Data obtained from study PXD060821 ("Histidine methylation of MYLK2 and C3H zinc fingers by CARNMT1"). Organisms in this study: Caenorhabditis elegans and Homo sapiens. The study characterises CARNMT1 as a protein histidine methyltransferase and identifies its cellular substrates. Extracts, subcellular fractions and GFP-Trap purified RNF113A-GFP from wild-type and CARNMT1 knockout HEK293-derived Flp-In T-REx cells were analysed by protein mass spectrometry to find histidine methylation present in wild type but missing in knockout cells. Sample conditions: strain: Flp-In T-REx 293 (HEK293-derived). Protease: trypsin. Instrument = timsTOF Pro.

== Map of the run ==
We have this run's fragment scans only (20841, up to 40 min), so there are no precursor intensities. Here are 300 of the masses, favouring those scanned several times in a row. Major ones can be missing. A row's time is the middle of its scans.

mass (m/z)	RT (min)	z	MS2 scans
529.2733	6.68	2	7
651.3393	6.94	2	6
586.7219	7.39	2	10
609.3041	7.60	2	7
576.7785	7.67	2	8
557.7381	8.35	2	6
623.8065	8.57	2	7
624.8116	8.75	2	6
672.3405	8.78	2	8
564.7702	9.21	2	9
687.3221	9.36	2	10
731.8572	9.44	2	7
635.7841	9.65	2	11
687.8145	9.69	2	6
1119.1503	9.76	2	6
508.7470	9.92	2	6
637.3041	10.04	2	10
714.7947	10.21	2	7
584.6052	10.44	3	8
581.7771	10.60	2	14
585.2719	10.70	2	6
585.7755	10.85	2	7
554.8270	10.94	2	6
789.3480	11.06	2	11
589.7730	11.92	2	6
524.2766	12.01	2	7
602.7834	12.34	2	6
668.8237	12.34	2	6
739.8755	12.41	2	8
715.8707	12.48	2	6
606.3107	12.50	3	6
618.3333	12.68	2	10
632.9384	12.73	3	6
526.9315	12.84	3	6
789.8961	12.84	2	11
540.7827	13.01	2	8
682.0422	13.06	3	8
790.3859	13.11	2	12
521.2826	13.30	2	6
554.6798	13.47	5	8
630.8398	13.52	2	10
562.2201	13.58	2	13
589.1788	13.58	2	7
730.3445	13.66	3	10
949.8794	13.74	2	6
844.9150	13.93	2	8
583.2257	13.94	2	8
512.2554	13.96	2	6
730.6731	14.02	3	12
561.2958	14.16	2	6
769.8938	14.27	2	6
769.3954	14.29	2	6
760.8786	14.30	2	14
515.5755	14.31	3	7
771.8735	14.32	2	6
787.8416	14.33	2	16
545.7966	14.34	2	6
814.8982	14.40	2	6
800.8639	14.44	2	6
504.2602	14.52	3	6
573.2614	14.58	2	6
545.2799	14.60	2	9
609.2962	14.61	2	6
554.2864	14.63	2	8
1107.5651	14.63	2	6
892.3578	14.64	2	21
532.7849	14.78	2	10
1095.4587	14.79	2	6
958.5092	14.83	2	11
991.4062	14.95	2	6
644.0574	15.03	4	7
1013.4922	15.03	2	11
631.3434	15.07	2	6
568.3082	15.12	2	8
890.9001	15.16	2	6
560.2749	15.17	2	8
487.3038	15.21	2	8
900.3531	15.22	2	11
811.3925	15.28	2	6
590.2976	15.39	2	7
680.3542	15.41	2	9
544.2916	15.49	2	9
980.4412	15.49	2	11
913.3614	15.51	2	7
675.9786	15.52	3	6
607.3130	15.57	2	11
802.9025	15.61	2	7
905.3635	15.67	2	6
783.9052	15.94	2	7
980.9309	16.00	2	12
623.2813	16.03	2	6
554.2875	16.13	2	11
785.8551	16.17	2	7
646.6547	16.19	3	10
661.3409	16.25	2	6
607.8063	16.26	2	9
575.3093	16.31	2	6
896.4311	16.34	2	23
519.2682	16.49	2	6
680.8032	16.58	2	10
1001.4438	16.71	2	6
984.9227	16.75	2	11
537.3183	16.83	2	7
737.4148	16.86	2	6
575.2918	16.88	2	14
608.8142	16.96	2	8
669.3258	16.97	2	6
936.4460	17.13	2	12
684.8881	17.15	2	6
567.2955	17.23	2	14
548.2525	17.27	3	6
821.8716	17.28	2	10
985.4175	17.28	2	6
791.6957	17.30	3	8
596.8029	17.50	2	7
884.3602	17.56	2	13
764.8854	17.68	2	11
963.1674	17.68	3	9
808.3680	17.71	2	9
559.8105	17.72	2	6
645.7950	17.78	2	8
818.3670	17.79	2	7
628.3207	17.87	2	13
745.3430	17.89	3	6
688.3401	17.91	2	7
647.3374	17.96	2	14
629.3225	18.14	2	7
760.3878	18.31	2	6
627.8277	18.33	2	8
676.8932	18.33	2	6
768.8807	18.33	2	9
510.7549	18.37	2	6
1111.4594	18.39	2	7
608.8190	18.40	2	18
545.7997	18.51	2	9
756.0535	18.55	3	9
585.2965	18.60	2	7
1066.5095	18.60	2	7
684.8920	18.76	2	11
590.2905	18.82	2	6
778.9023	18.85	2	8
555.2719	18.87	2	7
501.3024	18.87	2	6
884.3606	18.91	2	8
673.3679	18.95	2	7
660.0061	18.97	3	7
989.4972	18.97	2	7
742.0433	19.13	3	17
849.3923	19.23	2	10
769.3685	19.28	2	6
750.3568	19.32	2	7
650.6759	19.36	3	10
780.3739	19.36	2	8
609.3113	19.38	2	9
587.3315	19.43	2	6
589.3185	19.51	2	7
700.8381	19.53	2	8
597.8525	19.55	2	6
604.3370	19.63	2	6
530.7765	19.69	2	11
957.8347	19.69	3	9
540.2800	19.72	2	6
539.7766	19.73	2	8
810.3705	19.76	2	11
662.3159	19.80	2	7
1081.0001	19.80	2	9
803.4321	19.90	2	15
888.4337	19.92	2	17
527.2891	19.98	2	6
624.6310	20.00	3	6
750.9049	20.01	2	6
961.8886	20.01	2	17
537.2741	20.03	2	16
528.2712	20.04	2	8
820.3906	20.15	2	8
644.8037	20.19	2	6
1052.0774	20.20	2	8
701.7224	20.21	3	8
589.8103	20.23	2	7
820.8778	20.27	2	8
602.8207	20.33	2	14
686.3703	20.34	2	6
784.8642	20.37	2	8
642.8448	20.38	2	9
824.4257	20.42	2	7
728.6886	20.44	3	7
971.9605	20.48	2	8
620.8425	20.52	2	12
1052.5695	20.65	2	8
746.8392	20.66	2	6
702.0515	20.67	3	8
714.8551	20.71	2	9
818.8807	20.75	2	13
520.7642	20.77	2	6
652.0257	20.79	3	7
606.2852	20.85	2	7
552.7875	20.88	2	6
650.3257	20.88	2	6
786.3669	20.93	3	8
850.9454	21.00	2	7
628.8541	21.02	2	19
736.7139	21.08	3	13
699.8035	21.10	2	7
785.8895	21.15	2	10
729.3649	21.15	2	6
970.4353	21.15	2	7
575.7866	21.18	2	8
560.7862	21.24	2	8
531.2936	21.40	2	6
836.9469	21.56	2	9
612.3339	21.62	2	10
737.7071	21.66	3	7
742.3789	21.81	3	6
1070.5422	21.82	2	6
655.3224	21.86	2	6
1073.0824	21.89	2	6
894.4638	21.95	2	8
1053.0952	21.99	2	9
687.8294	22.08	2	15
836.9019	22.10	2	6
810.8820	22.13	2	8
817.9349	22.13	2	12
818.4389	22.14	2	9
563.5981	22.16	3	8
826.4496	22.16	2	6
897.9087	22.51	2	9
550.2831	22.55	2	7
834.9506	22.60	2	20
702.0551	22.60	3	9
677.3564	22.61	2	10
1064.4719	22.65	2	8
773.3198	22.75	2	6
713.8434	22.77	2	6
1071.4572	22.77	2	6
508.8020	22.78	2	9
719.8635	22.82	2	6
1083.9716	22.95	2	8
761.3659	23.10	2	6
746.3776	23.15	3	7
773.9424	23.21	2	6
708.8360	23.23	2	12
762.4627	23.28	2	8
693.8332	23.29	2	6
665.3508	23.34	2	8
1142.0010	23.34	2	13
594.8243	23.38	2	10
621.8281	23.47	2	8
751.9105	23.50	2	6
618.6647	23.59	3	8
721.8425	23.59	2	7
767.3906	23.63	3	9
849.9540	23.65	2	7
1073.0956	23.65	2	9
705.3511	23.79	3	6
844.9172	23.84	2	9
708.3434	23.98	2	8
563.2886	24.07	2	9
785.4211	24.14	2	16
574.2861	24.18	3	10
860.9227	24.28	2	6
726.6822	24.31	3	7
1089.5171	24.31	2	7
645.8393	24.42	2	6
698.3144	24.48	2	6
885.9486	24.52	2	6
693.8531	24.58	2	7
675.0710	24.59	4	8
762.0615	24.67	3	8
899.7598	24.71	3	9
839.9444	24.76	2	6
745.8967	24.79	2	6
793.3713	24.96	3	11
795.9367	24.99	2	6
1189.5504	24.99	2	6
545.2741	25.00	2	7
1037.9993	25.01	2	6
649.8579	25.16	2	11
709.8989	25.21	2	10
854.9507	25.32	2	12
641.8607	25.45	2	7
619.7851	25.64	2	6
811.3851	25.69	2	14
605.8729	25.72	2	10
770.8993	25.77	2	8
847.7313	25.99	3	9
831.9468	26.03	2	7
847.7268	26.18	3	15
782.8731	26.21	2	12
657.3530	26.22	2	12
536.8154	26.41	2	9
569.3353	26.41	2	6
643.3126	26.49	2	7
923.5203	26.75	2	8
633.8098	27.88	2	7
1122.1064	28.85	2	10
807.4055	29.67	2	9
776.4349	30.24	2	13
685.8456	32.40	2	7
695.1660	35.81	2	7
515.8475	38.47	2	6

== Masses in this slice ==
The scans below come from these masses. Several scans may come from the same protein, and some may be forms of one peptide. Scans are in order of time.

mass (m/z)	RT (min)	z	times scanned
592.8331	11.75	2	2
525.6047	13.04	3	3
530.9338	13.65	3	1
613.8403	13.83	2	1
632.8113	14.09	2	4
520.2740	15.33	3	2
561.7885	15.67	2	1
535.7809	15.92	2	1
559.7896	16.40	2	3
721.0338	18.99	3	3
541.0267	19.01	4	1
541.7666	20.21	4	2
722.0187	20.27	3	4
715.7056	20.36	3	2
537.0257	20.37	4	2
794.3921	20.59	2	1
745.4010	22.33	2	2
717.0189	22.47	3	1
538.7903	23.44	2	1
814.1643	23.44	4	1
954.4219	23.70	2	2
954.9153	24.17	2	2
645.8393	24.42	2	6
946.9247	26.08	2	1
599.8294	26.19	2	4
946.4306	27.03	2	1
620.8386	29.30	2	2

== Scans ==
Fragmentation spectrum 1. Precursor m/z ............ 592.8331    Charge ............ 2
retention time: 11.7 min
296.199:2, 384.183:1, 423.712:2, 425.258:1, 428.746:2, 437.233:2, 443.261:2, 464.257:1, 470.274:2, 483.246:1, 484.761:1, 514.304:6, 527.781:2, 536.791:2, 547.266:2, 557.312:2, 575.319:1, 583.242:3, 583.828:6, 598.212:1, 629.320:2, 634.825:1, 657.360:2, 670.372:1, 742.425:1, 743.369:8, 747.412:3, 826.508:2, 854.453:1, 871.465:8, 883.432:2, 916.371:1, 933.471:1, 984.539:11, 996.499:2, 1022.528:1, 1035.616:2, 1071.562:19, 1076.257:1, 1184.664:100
Peptide candidates:
- LSLKNDAPQAK	confident, 99%
Protein: Zinc finger CCHC domain-containing protein 9 (ZCCHC9, Q8N567, Homo sapiens)
Marked peaks: 296.199: b3-H2O, 443.261: y4, 514.304: y5, 527.781: y10-NH3^2, 583.828: precursor-H2O^2, 629.320: y6, 743.369: y7, 854.453: y8-NH3, 871.465: y8, 984.539: y9, 1071.562: y10, 1184.664: precursor

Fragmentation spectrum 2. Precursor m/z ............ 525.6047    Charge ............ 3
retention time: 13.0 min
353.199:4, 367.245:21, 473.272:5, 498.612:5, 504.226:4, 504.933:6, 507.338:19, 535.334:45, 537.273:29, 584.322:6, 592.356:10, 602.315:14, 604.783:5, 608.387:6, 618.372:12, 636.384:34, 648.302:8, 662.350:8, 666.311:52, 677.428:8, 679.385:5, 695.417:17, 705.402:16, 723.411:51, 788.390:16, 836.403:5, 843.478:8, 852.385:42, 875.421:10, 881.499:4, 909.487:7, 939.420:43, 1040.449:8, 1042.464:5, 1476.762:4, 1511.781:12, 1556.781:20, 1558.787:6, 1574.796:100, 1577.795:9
Peptide candidates:
- RPLPATSWEDM(ox)KK	confident, 99%
Protein: Zinc finger CCHC domain-containing protein 9 (ZCCHC9, Q8N567, Homo sapiens)
Marked peaks: 353.199: b7-H2O^2, 367.245: b3, 473.272: y4-CH4SO, 507.338: a5, 535.334: b5, 537.273: y4, 602.315: y5-CH4SO, 604.783: y10^2, 608.387: a6, 618.372: b6-H2O, 636.384: b6, 648.302: y5-H2O, 666.311: y5, 695.417: a7, 705.402: b7-H2O, 723.411: b7, 788.390: y6-CH4SO, 852.385: y6, 875.421: y7-CH4SO, 881.499: a8, 909.487: b8, 939.420: y7, 1574.796: precursor

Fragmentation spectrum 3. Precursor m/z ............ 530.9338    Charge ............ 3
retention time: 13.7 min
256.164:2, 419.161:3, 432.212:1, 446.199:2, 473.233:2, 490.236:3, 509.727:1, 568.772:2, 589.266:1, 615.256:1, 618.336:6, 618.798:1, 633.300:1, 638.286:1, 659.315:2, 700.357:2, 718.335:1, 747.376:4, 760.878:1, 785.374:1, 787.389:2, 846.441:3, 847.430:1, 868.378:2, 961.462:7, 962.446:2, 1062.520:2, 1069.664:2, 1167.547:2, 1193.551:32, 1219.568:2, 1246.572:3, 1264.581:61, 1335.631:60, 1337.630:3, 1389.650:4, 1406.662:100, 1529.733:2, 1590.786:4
Peptide candidates:
- RPLPATSW(diox)EDMKK	doubtful, 20%
- RPLPATSWEDM(diox)KK	doubtful, 10%
Protein: Zinc finger CCHC domain-containing protein 9 (ZCCHC9, Q8N567, Homo sapiens), if the peptide is right
Marked peaks (first sequence): 633.300: y5-NH3, 868.378: y6, 1167.547: b10-H2O, 1337.630: y11, 1590.786: precursor

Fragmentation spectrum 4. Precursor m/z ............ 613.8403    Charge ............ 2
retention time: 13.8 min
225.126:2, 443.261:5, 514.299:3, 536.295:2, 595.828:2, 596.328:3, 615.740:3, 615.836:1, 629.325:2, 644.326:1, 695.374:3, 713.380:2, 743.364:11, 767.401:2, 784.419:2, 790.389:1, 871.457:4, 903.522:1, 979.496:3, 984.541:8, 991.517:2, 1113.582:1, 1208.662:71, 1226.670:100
Relative to scan 1, the neutral mass is about 42.01 Da heavier. The peaks in common include that scan's y4, y5, y6, y7, y8 and y9.
Peptide candidates:
- (ac)-LSLKNDAPQAK	fairly confident, 85%
Protein: Zinc finger CCHC domain-containing protein 9 (ZCCHC9, Q8N567, Homo sapiens)
Marked peaks: 225.126: b2-H2O, 443.261: y4, 514.299: y5, 536.295: y10^2, 629.325: y6, 695.374: b6-H2O, 713.380: b6, 743.364: y7, 767.401: b7-NH3, 784.419: b7, 871.457: y8, 984.541: y9, 991.517: b9-H2O, 1226.670: precursor

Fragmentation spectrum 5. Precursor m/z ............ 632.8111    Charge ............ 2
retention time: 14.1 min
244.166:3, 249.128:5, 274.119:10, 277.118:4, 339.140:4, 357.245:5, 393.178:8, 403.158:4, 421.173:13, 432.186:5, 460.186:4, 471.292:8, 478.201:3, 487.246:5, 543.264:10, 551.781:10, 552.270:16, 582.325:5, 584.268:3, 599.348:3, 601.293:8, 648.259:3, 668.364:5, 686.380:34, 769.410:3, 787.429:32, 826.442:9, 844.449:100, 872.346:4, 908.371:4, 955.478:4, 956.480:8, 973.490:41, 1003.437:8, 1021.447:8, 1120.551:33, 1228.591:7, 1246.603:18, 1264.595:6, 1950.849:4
Peptide candidates:
- GSFEGTSQNLPK	confident, 99%
Protein: Zinc finger CCHC domain-containing protein 9 (ZCCHC9, Q8N567, Homo sapiens)
Marked peaks: 244.166: y2, 274.119: b3-H2O, 277.118: int(FE), 357.245: y3, 393.178: a4, 403.158: b4-H2O, 421.173: b4, 460.186: b5-H2O, 471.292: y4, 478.201: b5, 487.246: y9^2, 551.781: y10-H2O^2, 552.270: y10-NH3^2, 582.325: y5-NH3, 599.348: y5, 648.259: b7-H2O, 668.364: y6-H2O, 686.380: y6, 769.410: y7-H2O, 787.429: y7, 826.442: y8-H2O, 844.449: y8, 908.371: b9, 955.478: y9-H2O, 956.480: y9-NH3, 973.490: y9, 1003.437: b10-H2O, 1021.447: b10, 1120.551: y10

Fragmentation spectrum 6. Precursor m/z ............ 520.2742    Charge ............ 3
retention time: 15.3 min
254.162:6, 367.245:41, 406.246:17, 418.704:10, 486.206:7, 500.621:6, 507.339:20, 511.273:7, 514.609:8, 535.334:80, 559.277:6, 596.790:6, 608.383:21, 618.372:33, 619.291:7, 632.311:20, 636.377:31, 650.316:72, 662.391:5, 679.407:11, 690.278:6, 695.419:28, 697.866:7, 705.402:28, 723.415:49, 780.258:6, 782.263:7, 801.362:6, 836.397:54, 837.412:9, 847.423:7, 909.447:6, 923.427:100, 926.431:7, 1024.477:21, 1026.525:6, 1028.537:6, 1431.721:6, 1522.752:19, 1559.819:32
Compared with scan 2, the neutral mass is about 15.99 Da lighter. The peaks in common include scan 2's b3, b5, b6 and b7. Shifted by that mass, divided by the ion's charge: scan 2's y5 to 650.316, y6 to 836.397, y7 to 923.427, y10^2 to 596.790.
Peptide candidates:
- RPLPATSWEDMKK	confident, 99%
Protein: Zinc finger CCHC domain-containing protein 9 (ZCCHC9, Q8N567, Homo sapiens)
Marked peaks: 254.162: b2, 367.245: b3, 406.246: y3, 418.704: y6^2, 507.339: a5, 535.334: b5, 596.790: y10^2, 608.383: a6, 618.372: b6-H2O, 632.311: y5-H2O, 636.377: b6, 650.316: y5, 695.419: a7, 705.402: b7-H2O, 723.415: b7, 836.397: y6, 923.427: y7, 1024.477: y8

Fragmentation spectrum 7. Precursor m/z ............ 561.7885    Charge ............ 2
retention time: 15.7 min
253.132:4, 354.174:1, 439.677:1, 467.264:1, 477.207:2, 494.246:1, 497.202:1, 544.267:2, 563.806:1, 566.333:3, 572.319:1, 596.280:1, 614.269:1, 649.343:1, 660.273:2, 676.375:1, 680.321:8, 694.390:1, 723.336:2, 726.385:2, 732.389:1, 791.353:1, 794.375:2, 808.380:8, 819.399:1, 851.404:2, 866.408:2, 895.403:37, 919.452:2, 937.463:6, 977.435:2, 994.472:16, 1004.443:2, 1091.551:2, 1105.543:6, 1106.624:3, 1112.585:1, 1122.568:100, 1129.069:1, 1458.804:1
Peptide candidates:
- KVSQWW(kyn)ER	fairly confident, 85%
- KVSQW(kyn)WER	doubtful, 5%
Protein: Very-long-chain (3R)-3-hydroxyacyl-CoA dehydratase 3 (HACD3, Q9P035, Homo sapiens)
Marked peaks (first sequence): 477.207: y3-NH3, 680.321: y4, 791.353: y5-NH3, 808.380: y5, 819.399: b6, 895.403: y6, 977.435: y7-NH3, 994.472: y7, 1122.568: precursor

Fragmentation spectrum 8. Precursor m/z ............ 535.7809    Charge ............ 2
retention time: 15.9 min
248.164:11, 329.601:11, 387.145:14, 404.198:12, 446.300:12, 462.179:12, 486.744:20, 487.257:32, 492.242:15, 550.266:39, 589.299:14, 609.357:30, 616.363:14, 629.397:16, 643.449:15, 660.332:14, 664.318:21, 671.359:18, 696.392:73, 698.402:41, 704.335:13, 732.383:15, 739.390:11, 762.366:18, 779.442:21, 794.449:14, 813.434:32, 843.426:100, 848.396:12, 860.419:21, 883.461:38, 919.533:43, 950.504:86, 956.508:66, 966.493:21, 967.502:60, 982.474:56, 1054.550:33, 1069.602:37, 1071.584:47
Peptide candidates:
- NLM(ox)SYVVTK	confident, 99%
Protein: LETM1 domain-containing protein 1 (LETMD1, Q6P1Q0, Homo sapiens)
Marked peaks: 248.164: y2, 446.300: y4, 609.357: y5, 660.332: b6-CH4SO, 696.392: y6, 843.426: y7, 956.508: y8

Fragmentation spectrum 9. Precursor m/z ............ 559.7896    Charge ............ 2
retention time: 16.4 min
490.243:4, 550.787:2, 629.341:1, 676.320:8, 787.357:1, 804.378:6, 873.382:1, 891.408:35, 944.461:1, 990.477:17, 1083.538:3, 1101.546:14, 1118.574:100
Against scan 7, this peptide measures about 4.00 Da lighter. Moved by the same mass: that scan's y4 to 676.320, y5 to 804.378, y6 to 891.408, y7 to 990.477.
Peptide candidates:
- KVSQWWER	confident, 99%
Protein: Very-long-chain (3R)-3-hydroxyacyl-CoA dehydratase 3 (HACD3, Q9P035, Homo sapiens)
Marked peaks: 490.243: y3, 550.787: precursor-H2O^2, 629.341: b5, 676.320: y4, 787.357: y5-NH3, 804.378: y5, 891.408: y6, 944.461: b7, 990.477: y7, 1118.574: precursor

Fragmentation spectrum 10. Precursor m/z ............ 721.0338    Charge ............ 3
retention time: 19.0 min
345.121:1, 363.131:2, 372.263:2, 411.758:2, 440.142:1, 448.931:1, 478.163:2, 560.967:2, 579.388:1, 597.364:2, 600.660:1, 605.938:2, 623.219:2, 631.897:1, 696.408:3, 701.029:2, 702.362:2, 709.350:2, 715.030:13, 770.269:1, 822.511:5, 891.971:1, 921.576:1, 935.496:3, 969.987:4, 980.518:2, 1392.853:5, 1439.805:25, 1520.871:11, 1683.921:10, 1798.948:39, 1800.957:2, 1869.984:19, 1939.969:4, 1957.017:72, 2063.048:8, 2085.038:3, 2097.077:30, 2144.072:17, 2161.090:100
Peptide candidates:
- GM(ox)SADYEEILDVPKPQKPK	confident, 99%
Protein: Zinc finger CCHC domain-containing protein 9 (ZCCHC9, Q8N567, Homo sapiens)
Marked peaks: 345.121: b4-H2O, 363.131: b4, 372.263: y3, 411.758: y7^2, 478.163: b5, 597.364: y5, 623.219: b6-H2O, 631.897: y11^2, 696.408: y12^2, 715.030: precursor-H2O^3, 770.269: b7, 822.511: y7, 921.576: y8, 935.496: y16^2, 969.987: y17-H2O^2, 1520.871: y13, 1683.921: y14, 1798.948: y15, 1869.984: y16, 1939.969: y17-NH3, 1957.017: y17

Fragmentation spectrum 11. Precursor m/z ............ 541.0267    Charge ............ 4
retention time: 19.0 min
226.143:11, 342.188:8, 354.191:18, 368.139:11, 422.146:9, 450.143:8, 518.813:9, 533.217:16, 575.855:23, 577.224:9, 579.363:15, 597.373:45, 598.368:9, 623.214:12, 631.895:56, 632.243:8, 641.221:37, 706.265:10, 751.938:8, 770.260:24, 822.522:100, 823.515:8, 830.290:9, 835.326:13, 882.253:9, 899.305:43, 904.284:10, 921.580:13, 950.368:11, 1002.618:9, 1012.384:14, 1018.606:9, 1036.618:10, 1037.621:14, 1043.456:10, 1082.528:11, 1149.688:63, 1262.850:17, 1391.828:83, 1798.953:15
The same neutral mass as scan 10, in a different charge state and at about the same time. Recurring here: scan 10's b7, y5, y7, y8, y11^2 and y15.
Peptide candidates:
- GM(ox)SADYEEILDVPKPQKPK	confident, 99%
Protein: Zinc finger CCHC domain-containing protein 9 (ZCCHC9, Q8N567, Homo sapiens)
Marked peaks: 518.813: y9^2, 577.224: b6-CH4SO, 579.363: int(PKPQK), 597.373: y5, 623.214: b6-H2O, 631.895: y11^2, 641.221: b6, 706.265: b7-CH4SO, 751.938: y13-H2O^2, 770.260: b7, 822.522: y7, 899.305: b8, 921.580: y8, 1012.384: b9, 1018.606: y9-H2O, 1036.618: y9, 1149.688: y10, 1391.828: y12, 1798.953: y15

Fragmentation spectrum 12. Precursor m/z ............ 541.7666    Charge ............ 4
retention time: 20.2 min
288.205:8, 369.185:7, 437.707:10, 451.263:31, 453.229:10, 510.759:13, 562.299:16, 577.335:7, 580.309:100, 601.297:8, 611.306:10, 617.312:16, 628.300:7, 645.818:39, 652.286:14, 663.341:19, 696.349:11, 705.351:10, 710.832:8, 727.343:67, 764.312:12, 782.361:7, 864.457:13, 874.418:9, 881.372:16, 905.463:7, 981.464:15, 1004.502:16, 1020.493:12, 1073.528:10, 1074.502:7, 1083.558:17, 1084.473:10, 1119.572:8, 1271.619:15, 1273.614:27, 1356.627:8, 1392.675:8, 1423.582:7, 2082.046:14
Peptide candidates:
- KKEYLNEDVNGFM(ox)EYLR	confident, 99%
Protein: Zinc finger CCHC domain-containing protein 9 (ZCCHC9, Q8N567, Homo sapiens)
Marked peaks: 288.205: y2, 437.707: y6^2, 451.263: y3, 510.759: b8^2, 562.299: y4-H2O, 580.309: y4, 617.312: b10^2, 645.818: b11^2, 663.341: y5-CH4SO, 710.832: b12-NH3^2, 727.343: y5, 874.418: y6, 905.463: b7, 1020.493: b8, 1119.572: b9, 1273.614: b11-NH3

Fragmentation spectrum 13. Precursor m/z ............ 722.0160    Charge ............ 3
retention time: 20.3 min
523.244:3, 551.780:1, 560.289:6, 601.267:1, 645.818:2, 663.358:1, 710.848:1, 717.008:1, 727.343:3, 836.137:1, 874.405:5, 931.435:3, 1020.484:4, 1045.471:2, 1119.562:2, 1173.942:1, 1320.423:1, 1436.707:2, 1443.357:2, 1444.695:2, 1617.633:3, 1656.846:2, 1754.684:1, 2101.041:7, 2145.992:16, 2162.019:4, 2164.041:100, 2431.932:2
The same neutral mass as scan 12, at another charge and at about the same time. Shared peaks include that scan's b8, b9, b11^2, y5 and y6.
Peptide candidates:
- KKEYLNEDVNGFM(ox)EYLR	fairly confident, 90%
Protein: Zinc finger CCHC domain-containing protein 9 (ZCCHC9, Q8N567, Homo sapiens)
Marked peaks: 523.244: y8^2, 551.780: b9-NH3^2, 560.289: b9^2, 645.818: b11^2, 710.848: b12-NH3^2, 727.343: y5, 874.405: y6, 931.435: y7, 1020.484: b8, 1045.471: y8, 1119.562: b9, 2164.041: precursor

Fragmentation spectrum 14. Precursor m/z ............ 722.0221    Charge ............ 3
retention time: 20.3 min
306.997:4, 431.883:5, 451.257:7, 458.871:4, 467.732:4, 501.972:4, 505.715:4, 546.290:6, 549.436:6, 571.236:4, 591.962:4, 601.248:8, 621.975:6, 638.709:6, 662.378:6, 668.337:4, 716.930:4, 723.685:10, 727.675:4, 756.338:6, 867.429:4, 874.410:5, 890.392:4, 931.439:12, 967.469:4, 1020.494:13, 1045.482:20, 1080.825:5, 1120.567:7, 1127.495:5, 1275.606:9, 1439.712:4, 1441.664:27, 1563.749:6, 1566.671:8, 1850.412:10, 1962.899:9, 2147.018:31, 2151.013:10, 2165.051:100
The same precursor as scan 13 and at about the same time. The peaks in common include scan 13's b8, y6, y7 and y8.
Peptide candidates:
- KKEYLNEDVNGFM(ox)EYLR	fairly confident, 90%
Protein: Zinc finger CCHC domain-containing protein 9 (ZCCHC9, Q8N567, Homo sapiens)
Marked peaks: 662.378: b5, 867.429: y7-CH4SO, 874.410: y6, 931.439: y7, 1020.494: b8, 1045.482: y8

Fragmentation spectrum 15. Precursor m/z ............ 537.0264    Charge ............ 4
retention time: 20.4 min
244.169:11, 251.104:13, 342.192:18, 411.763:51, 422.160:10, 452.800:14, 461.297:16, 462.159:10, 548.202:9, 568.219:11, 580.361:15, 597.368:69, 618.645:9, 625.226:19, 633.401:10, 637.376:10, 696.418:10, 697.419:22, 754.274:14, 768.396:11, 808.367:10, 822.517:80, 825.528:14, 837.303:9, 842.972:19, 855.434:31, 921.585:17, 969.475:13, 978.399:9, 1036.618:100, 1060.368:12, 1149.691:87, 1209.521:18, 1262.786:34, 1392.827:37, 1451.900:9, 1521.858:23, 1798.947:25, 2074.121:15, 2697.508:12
Compared with scan 11, the neutral mass is about 16.00 Da lighter. Recurring here: that scan's y5, y7, y8, y9, y10 and y15. Shifted by that mass: scan 11's b6 to 625.226, b7 to 754.274.
Peptide candidates:
- GMSADYEEILDVPKPQKPK	confident, 99%
Protein: Zinc finger CCHC domain-containing protein 9 (ZCCHC9, Q8N567, Homo sapiens)
Marked peaks: 244.169: y2, 411.763: y7^2, 461.297: y8^2, 462.159: b5, 597.368: y5, 625.226: b6, 696.418: y12^2, 754.274: b7, 822.517: y7, 921.585: y8, 978.399: b9-H2O, 1036.618: y9, 1149.691: y10, 1262.786: y11, 1798.947: y15

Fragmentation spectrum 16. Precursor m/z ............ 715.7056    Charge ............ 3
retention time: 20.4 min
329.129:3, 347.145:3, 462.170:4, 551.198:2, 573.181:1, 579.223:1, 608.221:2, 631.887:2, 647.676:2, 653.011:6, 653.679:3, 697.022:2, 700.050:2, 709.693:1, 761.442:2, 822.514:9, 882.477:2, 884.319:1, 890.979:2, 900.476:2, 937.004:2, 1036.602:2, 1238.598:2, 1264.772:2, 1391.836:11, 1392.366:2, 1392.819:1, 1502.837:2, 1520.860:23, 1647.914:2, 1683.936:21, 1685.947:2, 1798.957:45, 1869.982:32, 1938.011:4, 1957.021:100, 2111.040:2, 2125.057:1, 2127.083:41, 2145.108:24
Same neutral mass as scan 15, at another charge and at about the same time. Recurring here: that scan's b5, y7, y9 and y15.
Peptide candidates:
- GMSADYEEILDVPKPQKPK	confident, 99%
Protein: Zinc finger CCHC domain-containing protein 9 (ZCCHC9, Q8N567, Homo sapiens)
Marked peaks: 329.129: b4-H2O, 347.145: b4, 462.170: b5, 631.887: y11^2, 653.011: y17^3, 709.693: precursor-H2O^3, 822.514: y7, 890.979: y15-H2O^2, 1036.602: y9, 1391.836: y12, 1502.837: y13-H2O, 1520.860: y13, 1683.936: y14, 1798.957: y15, 1869.982: y16, 1957.021: y17

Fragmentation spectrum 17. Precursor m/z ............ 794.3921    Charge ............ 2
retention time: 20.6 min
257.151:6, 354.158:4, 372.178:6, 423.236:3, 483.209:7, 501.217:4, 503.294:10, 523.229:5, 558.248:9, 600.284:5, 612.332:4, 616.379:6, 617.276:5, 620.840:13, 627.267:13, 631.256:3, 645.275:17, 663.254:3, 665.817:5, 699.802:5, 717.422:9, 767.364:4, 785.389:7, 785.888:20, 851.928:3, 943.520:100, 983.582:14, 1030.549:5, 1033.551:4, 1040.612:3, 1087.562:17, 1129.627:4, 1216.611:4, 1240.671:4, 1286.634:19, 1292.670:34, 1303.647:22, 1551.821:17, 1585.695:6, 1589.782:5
Peptide candidates:
- (ac)-LESEGSPETLTNLR	fairly confident, 85%
Protein: Very-long-chain (3R)-3-hydroxyacyl-CoA dehydratase 3 (HACD3, Q9P035, Homo sapiens)
Marked peaks: 257.151: a2, 372.178: b3, 483.209: b4-H2O, 501.217: b4, 503.294: y4, 558.248: b5, 616.379: y5, 617.276: a6, 627.267: b6-H2O, 645.275: b6, 717.422: y6, 785.389: precursor-H2O^2, 785.888: precursor-NH3^2, 943.520: y8, 1030.549: y9, 1087.562: y10, 1216.611: y11, 1286.634: y12-NH3, 1303.647: y12

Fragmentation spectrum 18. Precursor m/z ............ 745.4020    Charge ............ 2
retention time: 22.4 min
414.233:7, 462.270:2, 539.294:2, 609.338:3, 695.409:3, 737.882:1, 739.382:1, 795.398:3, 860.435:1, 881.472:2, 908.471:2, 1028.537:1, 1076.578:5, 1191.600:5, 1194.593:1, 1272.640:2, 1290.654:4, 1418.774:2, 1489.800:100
Peptide candidates:
- AKVDPALGEFPFAK	confident, 99%
Protein: Zinc finger CCHC domain-containing protein 9 (ZCCHC9, Q8N567, Homo sapiens)
Marked peaks: 414.233: b4, 462.270: y4, 609.338: y5, 695.409: b7, 795.398: y7, 881.472: b9, 908.471: y8, 1028.537: b10, 1076.578: y10, 1191.600: y11, 1272.640: b12, 1290.654: y12, 1418.774: y13, 1489.800: precursor

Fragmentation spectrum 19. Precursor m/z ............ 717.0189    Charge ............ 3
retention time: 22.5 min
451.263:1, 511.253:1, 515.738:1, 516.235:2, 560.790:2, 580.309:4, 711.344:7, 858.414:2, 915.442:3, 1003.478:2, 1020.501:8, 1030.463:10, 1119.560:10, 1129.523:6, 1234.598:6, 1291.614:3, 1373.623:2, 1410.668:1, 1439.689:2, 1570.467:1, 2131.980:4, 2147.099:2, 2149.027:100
Against scan 13, this peptide measures about 14.99 Da lighter. Shared peaks include scan 13's b8 and b9. Shifted by that mass, divided by the ion's charge: that scan's y8 to 1030.463, y8^2 to 515.738.
Peptide candidates:
- KKEYLNEDVN(deam)GFMEYLR	confident, 99%
Protein: Zinc finger CCHC domain-containing protein 9 (ZCCHC9, Q8N567, Homo sapiens)
Marked peaks: 451.263: y3, 515.738: y8^2, 580.309: y4, 711.344: y5, 858.414: y6, 915.442: y7, 1003.478: b8-NH3, 1020.501: b8, 1030.463: y8, 1119.560: b9, 1129.523: y9, 1234.598: b10, 1291.614: b11, 1373.623: y11, 2149.027: precursor

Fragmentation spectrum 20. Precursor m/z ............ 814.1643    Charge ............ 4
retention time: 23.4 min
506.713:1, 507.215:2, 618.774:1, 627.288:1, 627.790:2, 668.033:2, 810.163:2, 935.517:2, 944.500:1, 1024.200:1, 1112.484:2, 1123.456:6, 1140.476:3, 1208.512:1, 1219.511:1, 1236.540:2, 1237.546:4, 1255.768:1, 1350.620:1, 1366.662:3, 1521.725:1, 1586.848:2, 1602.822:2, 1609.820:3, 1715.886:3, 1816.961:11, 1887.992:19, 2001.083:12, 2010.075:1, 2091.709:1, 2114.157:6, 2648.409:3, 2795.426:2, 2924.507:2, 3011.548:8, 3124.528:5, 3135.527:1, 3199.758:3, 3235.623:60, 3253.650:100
Peptide candidates:
- QNSQM(ox)VHNGQIIATDSEEVREEIAVALKK	fairly confident, 90%
Protein: Zinc finger CCHC domain-containing protein 9 (ZCCHC9, Q8N567, Homo sapiens)
Marked peaks: 506.713: b9^2, 618.774: b11-NH3^2, 627.288: b11^2, 944.500: y17^2, 1112.484: a10, 1123.456: b10-NH3, 1140.476: b10, 1236.540: b11-NH3, 1255.768: y11, 1366.662: b12, 1521.725: b14-NH3, 1715.886: y15, 1816.961: y16, 1887.992: y17, 2001.083: y18, 2114.157: y19, 2924.507: y26, 3011.548: y27, 3253.650: precursor

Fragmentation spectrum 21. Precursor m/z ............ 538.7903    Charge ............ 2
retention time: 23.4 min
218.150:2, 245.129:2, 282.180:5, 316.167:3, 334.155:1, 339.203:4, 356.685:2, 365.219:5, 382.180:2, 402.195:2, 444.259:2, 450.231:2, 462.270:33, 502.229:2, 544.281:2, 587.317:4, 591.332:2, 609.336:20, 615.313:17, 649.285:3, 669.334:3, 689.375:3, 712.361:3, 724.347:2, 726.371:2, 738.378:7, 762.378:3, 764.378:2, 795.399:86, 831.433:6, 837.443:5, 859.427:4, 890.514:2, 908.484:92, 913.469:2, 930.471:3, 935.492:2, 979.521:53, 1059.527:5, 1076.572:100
Against scan 18, this peptide measures about 413.22 Da lighter. Shared peaks include scan 18's y4, y5, y7 and y8. Shifted by that mass: that scan's b7 to 282.180 (b3 here), b10 to 615.313 (b6 here), b12 to 859.427 (b8 here).
Peptide candidates:
- PALGEFPFAK	confident, 99%
Protein: Zinc finger CCHC domain-containing protein 9 (ZCCHC9, Q8N567, Homo sapiens)
Marked peaks: 218.150: y2, 245.129: int(FP), 282.180: b3, 316.167: int(PFA), 339.203: b4, 365.219: y3, 444.259: y4-H2O, 450.231: b5-H2O, 462.270: y4, 587.317: a6, 609.336: y5, 615.313: b6, 712.361: b7, 738.378: y6, 795.399: y7, 831.433: a8, 859.427: b8, 908.484: y8, 930.471: b9, 979.521: y9, 1076.572: precursor

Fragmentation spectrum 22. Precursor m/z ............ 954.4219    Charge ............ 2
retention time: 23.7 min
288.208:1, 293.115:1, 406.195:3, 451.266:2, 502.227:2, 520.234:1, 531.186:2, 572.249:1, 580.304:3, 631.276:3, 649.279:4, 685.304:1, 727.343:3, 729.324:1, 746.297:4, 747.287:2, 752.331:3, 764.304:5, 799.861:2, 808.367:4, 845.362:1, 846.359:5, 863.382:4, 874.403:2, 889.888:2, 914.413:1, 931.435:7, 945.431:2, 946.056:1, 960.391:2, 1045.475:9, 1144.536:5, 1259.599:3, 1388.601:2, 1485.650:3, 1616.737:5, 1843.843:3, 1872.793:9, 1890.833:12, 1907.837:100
Compared with scan 13, this peptide measures about 256.20 Da lighter. The peaks in common include that scan's y5, y6, y7 and y8. Shifted by that mass: that scan's b8 to 764.304 (b6 here), b9 to 863.382 (b7 here).
Peptide candidates:
- EYLNEDVNGFM(ox)EYLR	confident, 99%
Protein: Zinc finger CCHC domain-containing protein 9 (ZCCHC9, Q8N567, Homo sapiens)
Marked peaks: 288.208: y2, 293.115: b2, 406.195: b3, 451.266: y3, 502.227: b4-H2O, 520.234: b4, 580.304: y4, 631.276: b5-H2O, 649.279: b5, 727.343: y5, 746.297: b6-H2O, 747.287: b6-NH3, 764.304: b6, 799.861: y13-NH3^2, 808.367: y13^2, 845.362: b7-H2O, 846.359: b7-NH3, 863.382: b7, 874.403: y6, 889.888: y14^2, 914.413: y7-NH3, 931.435: y7, 945.431: precursor-H2O^2, 960.391: b8-NH3, 1045.475: y8, 1144.536: y9, 1388.601: y11, 1485.650: y12-NH3, 1907.837: precursor

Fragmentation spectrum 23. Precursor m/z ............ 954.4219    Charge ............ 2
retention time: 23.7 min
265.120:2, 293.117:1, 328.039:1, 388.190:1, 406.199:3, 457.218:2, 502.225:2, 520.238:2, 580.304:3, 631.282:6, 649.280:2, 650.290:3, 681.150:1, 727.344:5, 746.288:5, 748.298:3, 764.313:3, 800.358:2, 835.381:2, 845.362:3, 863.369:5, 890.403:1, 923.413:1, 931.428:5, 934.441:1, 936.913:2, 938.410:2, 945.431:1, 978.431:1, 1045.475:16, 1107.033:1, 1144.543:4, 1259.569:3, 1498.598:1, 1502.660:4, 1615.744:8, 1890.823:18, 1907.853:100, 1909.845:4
Same precursor as scan 22 and at about the same time. The peaks in common include that scan's b5, b6, b7, y4, y5, y7, y8 and y9.
Peptide candidates:
- EYLNEDVNGFM(ox)EYLR	confident, 99%
Protein: Zinc finger CCHC domain-containing protein 9 (ZCCHC9, Q8N567, Homo sapiens)
Marked peaks: 265.120: a2, 293.117: b2, 388.190: b3-H2O, 406.199: b3, 457.218: y7-H2O^2, 502.225: b4-H2O, 520.238: b4, 580.304: y4, 631.282: b5-H2O, 649.280: b5, 727.344: y5, 746.288: b6-H2O, 764.313: b6, 835.381: a7, 845.362: b7-H2O, 863.369: b7, 931.428: y7, 945.431: precursor-H2O^2, 1045.475: y8, 1144.543: y9, 1259.569: y10, 1502.660: y12, 1615.744: y13, 1907.853: precursor

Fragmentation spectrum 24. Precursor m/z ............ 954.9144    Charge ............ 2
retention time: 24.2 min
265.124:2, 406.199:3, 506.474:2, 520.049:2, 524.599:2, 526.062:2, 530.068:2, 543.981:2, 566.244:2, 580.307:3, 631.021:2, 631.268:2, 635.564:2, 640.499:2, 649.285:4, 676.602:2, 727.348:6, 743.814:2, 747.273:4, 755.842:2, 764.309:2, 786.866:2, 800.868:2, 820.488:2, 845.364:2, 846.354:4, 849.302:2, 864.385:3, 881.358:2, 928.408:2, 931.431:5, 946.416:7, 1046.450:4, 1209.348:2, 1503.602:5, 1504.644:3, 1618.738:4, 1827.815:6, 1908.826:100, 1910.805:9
Relative to scan 22, this peptide measures about 0.98 Da heavier. Shared peaks include that scan's b3, b5, b6, y4, y5 and y7. Moved by the same mass: that scan's y8 to 1046.450.
Peptide candidates:
- EYLNEDVN(deam)GFM(ox)EYLR	confident, 99%
Protein: Zinc finger CCHC domain-containing protein 9 (ZCCHC9, Q8N567, Homo sapiens)
Marked peaks: 406.199: b3, 580.307: y4, 631.268: b5-H2O, 649.285: b5, 727.348: y5, 743.814: y12-NH3^2, 747.273: b6-NH3, 764.309: b6, 845.364: b7-H2O, 846.354: b7-NH3, 931.431: y7, 946.416: precursor-NH3^2, 1046.450: y8, 1908.826: precursor

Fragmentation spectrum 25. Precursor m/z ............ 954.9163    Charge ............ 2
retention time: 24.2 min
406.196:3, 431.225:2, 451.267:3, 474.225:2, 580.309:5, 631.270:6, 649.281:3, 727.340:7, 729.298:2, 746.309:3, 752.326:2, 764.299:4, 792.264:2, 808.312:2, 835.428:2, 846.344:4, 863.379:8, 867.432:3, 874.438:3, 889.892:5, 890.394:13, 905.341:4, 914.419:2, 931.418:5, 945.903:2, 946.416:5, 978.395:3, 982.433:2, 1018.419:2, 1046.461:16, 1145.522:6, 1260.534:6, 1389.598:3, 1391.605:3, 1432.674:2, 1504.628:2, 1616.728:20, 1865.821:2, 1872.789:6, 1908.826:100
The same precursor as scan 24 and at about the same time. Recurring here: scan 24's b3, b5, b6, y4, y5, y7 and y8.
Peptide candidates:
- EYLNEDVN(deam)GFM(ox)EYLR	confident, 99%
Protein: Zinc finger CCHC domain-containing protein 9 (ZCCHC9, Q8N567, Homo sapiens)
Marked peaks: 406.196: b3, 451.267: y3, 580.309: y4, 631.270: b5-H2O, 649.281: b5, 727.340: y5, 746.309: b6-H2O, 752.326: y12^2, 764.299: b6, 846.344: b7-NH3, 863.379: b7, 867.432: y7-CH4SO, 890.394: y14^2, 914.419: y7-NH3, 931.418: y7, 945.903: precursor-H2O^2, 946.416: precursor-NH3^2, 978.395: b8, 1018.419: b9-NH3, 1046.461: y8, 1145.522: y9, 1260.534: y10, 1389.598: y11, 1616.728: y13, 1908.826: precursor

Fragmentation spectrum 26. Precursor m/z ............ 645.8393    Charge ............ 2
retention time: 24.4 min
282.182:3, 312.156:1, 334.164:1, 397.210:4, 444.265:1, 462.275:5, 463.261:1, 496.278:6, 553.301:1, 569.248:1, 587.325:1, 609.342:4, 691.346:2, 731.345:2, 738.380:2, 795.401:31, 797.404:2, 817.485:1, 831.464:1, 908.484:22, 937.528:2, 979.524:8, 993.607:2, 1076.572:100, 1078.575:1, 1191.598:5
Relative to scan 18, the neutral mass is about 199.13 Da lighter. Recurring here: that scan's y4, y5, y7, y8, y10 and y11. Shifted by that mass: scan 18's b7 to 496.278 (b5 here).
Peptide candidates:
- VDPALGEFPFAK	confident, 99%
Protein: Zinc finger CCHC domain-containing protein 9 (ZCCHC9, Q8N567, Homo sapiens)
Marked peaks: 282.182: int(PAL), 312.156: b3, 397.210: int(DPAL), 462.275: y4, 496.278: b5, 553.301: b6, 609.342: y5, 738.380: y6, 795.401: y7, 908.484: y8, 979.524: y9, 1076.572: y10, 1191.598: y11

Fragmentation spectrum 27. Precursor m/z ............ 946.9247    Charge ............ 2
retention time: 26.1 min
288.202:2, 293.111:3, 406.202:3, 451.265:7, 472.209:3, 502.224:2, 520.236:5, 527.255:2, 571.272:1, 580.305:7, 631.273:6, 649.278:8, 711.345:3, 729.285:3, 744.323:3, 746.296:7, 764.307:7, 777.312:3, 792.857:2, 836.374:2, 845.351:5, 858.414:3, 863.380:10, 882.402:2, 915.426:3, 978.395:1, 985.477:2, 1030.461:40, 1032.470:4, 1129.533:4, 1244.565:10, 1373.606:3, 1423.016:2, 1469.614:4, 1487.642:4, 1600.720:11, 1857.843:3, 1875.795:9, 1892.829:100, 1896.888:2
Compared with scan 24, the neutral mass is about 15.98 Da lighter. Recurring here: that scan's b3, b5, b6 and y4. Moved by the same mass: that scan's y8 to 1030.461.
Peptide candidates:
- EYLNEDVN(deam)GFMEYLR	confident, 99%
Protein: Zinc finger CCHC domain-containing protein 9 (ZCCHC9, Q8N567, Homo sapiens)
Marked peaks: 288.202: y2, 293.111: b2, 406.202: b3, 451.265: y3, 502.224: b4-H2O, 520.236: b4, 580.305: y4, 631.273: b5-H2O, 649.278: b5, 711.345: y5, 744.323: y12^2, 746.296: b6-H2O, 764.307: b6, 845.351: b7-H2O, 858.414: y6, 863.380: b7, 882.402: y14^2, 915.426: y7, 978.395: b8, 1030.461: y8, 1129.533: y9, 1244.565: y10, 1373.606: y11, 1469.614: y12-H2O, 1487.642: y12, 1600.720: y13, 1892.829: precursor

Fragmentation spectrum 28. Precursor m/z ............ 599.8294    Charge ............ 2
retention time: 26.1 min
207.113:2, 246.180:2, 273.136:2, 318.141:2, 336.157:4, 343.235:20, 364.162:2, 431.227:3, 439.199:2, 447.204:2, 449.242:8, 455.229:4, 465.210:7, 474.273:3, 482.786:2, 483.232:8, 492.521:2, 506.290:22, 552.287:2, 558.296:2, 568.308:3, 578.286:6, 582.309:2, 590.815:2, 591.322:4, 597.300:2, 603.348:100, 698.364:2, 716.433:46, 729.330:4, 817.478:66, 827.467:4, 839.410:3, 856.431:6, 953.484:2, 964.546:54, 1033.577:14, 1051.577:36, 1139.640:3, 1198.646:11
Peptide candidates:
- FSFTLPYPVK	confident, 99%
Protein: Very-long-chain (3R)-3-hydroxyacyl-CoA dehydratase 3 (HACD3, Q9P035, Homo sapiens)
Marked peaks: 207.113: a2, 246.180: y2, 336.157: int(SFT), 343.235: y3, 364.162: b3-H2O, 449.242: int(SFTL), 455.229: a4, 465.210: b4-H2O, 474.273: y8-NH3^2, 482.786: y8^2, 483.232: b4, 506.290: y4, 578.286: b5-H2O, 590.815: precursor-H2O^2, 591.322: precursor-NH3^2, 603.348: y5, 716.433: y6, 817.478: y7, 856.431: b7, 953.484: b8, 964.546: y8, 1033.577: y9-H2O, 1051.577: y9, 1198.646: precursor

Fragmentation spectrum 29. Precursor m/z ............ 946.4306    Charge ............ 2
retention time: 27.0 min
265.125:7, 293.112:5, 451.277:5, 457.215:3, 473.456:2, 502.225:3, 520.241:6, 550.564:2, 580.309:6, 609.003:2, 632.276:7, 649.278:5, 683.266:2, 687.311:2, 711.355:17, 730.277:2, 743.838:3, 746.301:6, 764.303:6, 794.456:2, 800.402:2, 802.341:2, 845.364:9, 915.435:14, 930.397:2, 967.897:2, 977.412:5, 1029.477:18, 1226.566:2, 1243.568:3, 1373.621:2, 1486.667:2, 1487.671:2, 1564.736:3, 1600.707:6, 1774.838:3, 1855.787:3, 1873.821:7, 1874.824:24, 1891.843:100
Against scan 27, this peptide measures about 0.99 Da lighter. The peaks in common include scan 27's b2, b4, b5, b6, y4, y5 and y7. Shifted by that mass, divided by the ion's charge: that scan's b8 to 977.412, y8 to 1029.477, y10 to 1243.568, y12 to 1486.667, y12^2 to 743.838.
Peptide candidates:
- EYLNEDVNGFMEYLR	confident, 99%
Protein: Zinc finger CCHC domain-containing protein 9 (ZCCHC9, Q8N567, Homo sapiens)
Marked peaks: 293.112: b2, 502.225: b4-H2O, 520.241: b4, 580.309: y4, 649.278: b5, 711.355: y5, 743.838: y12^2, 746.301: b6-H2O, 764.303: b6, 845.364: b7-H2O, 915.435: y7, 977.412: b8, 1029.477: y8, 1226.566: y10-NH3, 1243.568: y10, 1486.667: y12, 1487.671: y12 isotope, 1891.843: precursor

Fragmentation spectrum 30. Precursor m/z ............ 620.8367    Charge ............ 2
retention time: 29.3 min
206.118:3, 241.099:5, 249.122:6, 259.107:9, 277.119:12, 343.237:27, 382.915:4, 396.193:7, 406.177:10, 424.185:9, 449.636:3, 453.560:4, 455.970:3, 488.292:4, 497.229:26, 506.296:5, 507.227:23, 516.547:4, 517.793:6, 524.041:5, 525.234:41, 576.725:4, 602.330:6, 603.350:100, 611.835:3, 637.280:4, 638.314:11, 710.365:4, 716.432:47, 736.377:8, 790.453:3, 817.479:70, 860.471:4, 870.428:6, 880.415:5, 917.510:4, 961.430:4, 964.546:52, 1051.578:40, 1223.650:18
Compared with scan 28, this peptide measures about 42.01 Da heavier. The peaks in common include scan 28's y3, y4, y5, y6, y7, y8 and y9. Shifted by that mass: scan 28's b4 to 525.234.
Peptide candidates:
- (ac)-FSFTLPYPVK	fairly confident, 85%
Protein: Very-long-chain (3R)-3-hydroxyacyl-CoA dehydratase 3 (HACD3, Q9P035, Homo sapiens)
Marked peaks: 249.122: a2, 259.107: b2-H2O, 277.119: b2, 343.237: y3, 396.193: a3, 406.177: b3-H2O, 424.185: b3, 506.296: y4, 507.227: b4-H2O, 525.234: b4, 603.350: y5, 638.314: b5, 716.432: y6, 817.479: y7, 880.415: b7-H2O, 964.546: y8, 1051.578: y9

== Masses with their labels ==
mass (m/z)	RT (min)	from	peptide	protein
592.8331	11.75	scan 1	LSLKNDAPQAK	ZCCHC9
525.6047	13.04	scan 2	RPLPATSWEDM(ox)KK	ZCCHC9
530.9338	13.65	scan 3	RPLPATSW(diox)EDMKK (only a guess)	ZCCHC9, if the peptide is right
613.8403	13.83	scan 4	(ac)-LSLKNDAPQAK	ZCCHC9
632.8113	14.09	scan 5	GSFEGTSQNLPK	ZCCHC9
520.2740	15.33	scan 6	RPLPATSWEDMKK	ZCCHC9
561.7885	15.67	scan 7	KVSQWW(kyn)ER (site uncertain)	HACD3
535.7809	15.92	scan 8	NLM(ox)SYVVTK	LETMD1
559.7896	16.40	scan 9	KVSQWWER	HACD3
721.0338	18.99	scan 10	GM(ox)SADYEEILDVPKPQKPK	ZCCHC9
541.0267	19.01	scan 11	GM(ox)SADYEEILDVPKPQKPK	ZCCHC9
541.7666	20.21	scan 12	KKEYLNEDVNGFM(ox)EYLR	ZCCHC9
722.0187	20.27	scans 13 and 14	KKEYLNEDVNGFM(ox)EYLR	ZCCHC9
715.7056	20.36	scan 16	GMSADYEEILDVPKPQKPK	ZCCHC9
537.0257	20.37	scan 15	GMSADYEEILDVPKPQKPK	ZCCHC9
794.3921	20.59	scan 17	(ac)-LESEGSPETLTNLR	HACD3
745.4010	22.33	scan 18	AKVDPALGEFPFAK	ZCCHC9
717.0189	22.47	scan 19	KKEYLNEDVN(deam)GFMEYLR	ZCCHC9
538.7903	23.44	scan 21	PALGEFPFAK	ZCCHC9
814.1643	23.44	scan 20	QNSQM(ox)VHNGQIIATDSEEVREEIAVALKK	ZCCHC9
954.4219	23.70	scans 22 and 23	EYLNEDVNGFM(ox)EYLR	ZCCHC9
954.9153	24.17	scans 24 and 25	EYLNEDVN(deam)GFM(ox)EYLR	ZCCHC9
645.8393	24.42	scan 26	VDPALGEFPFAK	ZCCHC9
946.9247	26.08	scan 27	EYLNEDVN(deam)GFMEYLR	ZCCHC9
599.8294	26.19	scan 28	FSFTLPYPVK	HACD3
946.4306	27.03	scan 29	EYLNEDVNGFMEYLR	ZCCHC9
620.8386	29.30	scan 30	(ac)-FSFTLPYPVK	HACD3

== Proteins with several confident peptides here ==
- Scans 1, 2, 4, 5, 6, 10, 11, 12, 13, 14, 15, 16, 18, 19, 20, 21, 22, 23, 24, 25, 26, 27 and 29: 10 peptides of Zinc finger CCHC domain-containing protein 9 (ZCCHC9, Q8N567, Homo sapiens). These scans cover residues 14-38, 47-57, 64-109, 172-185 and 244-262 of its 271 residues. Scan 3 may belong here too.
- Scans 7, 9, 17, 28 and 30: 3 peptides of Very-long-chain (3R)-3-hydroxyacyl-CoA dehydratase 3 (HACD3, Q9P035, Homo sapiens). These scans cover residues 85-92, 133-146 and 310-319 of its 362 residues.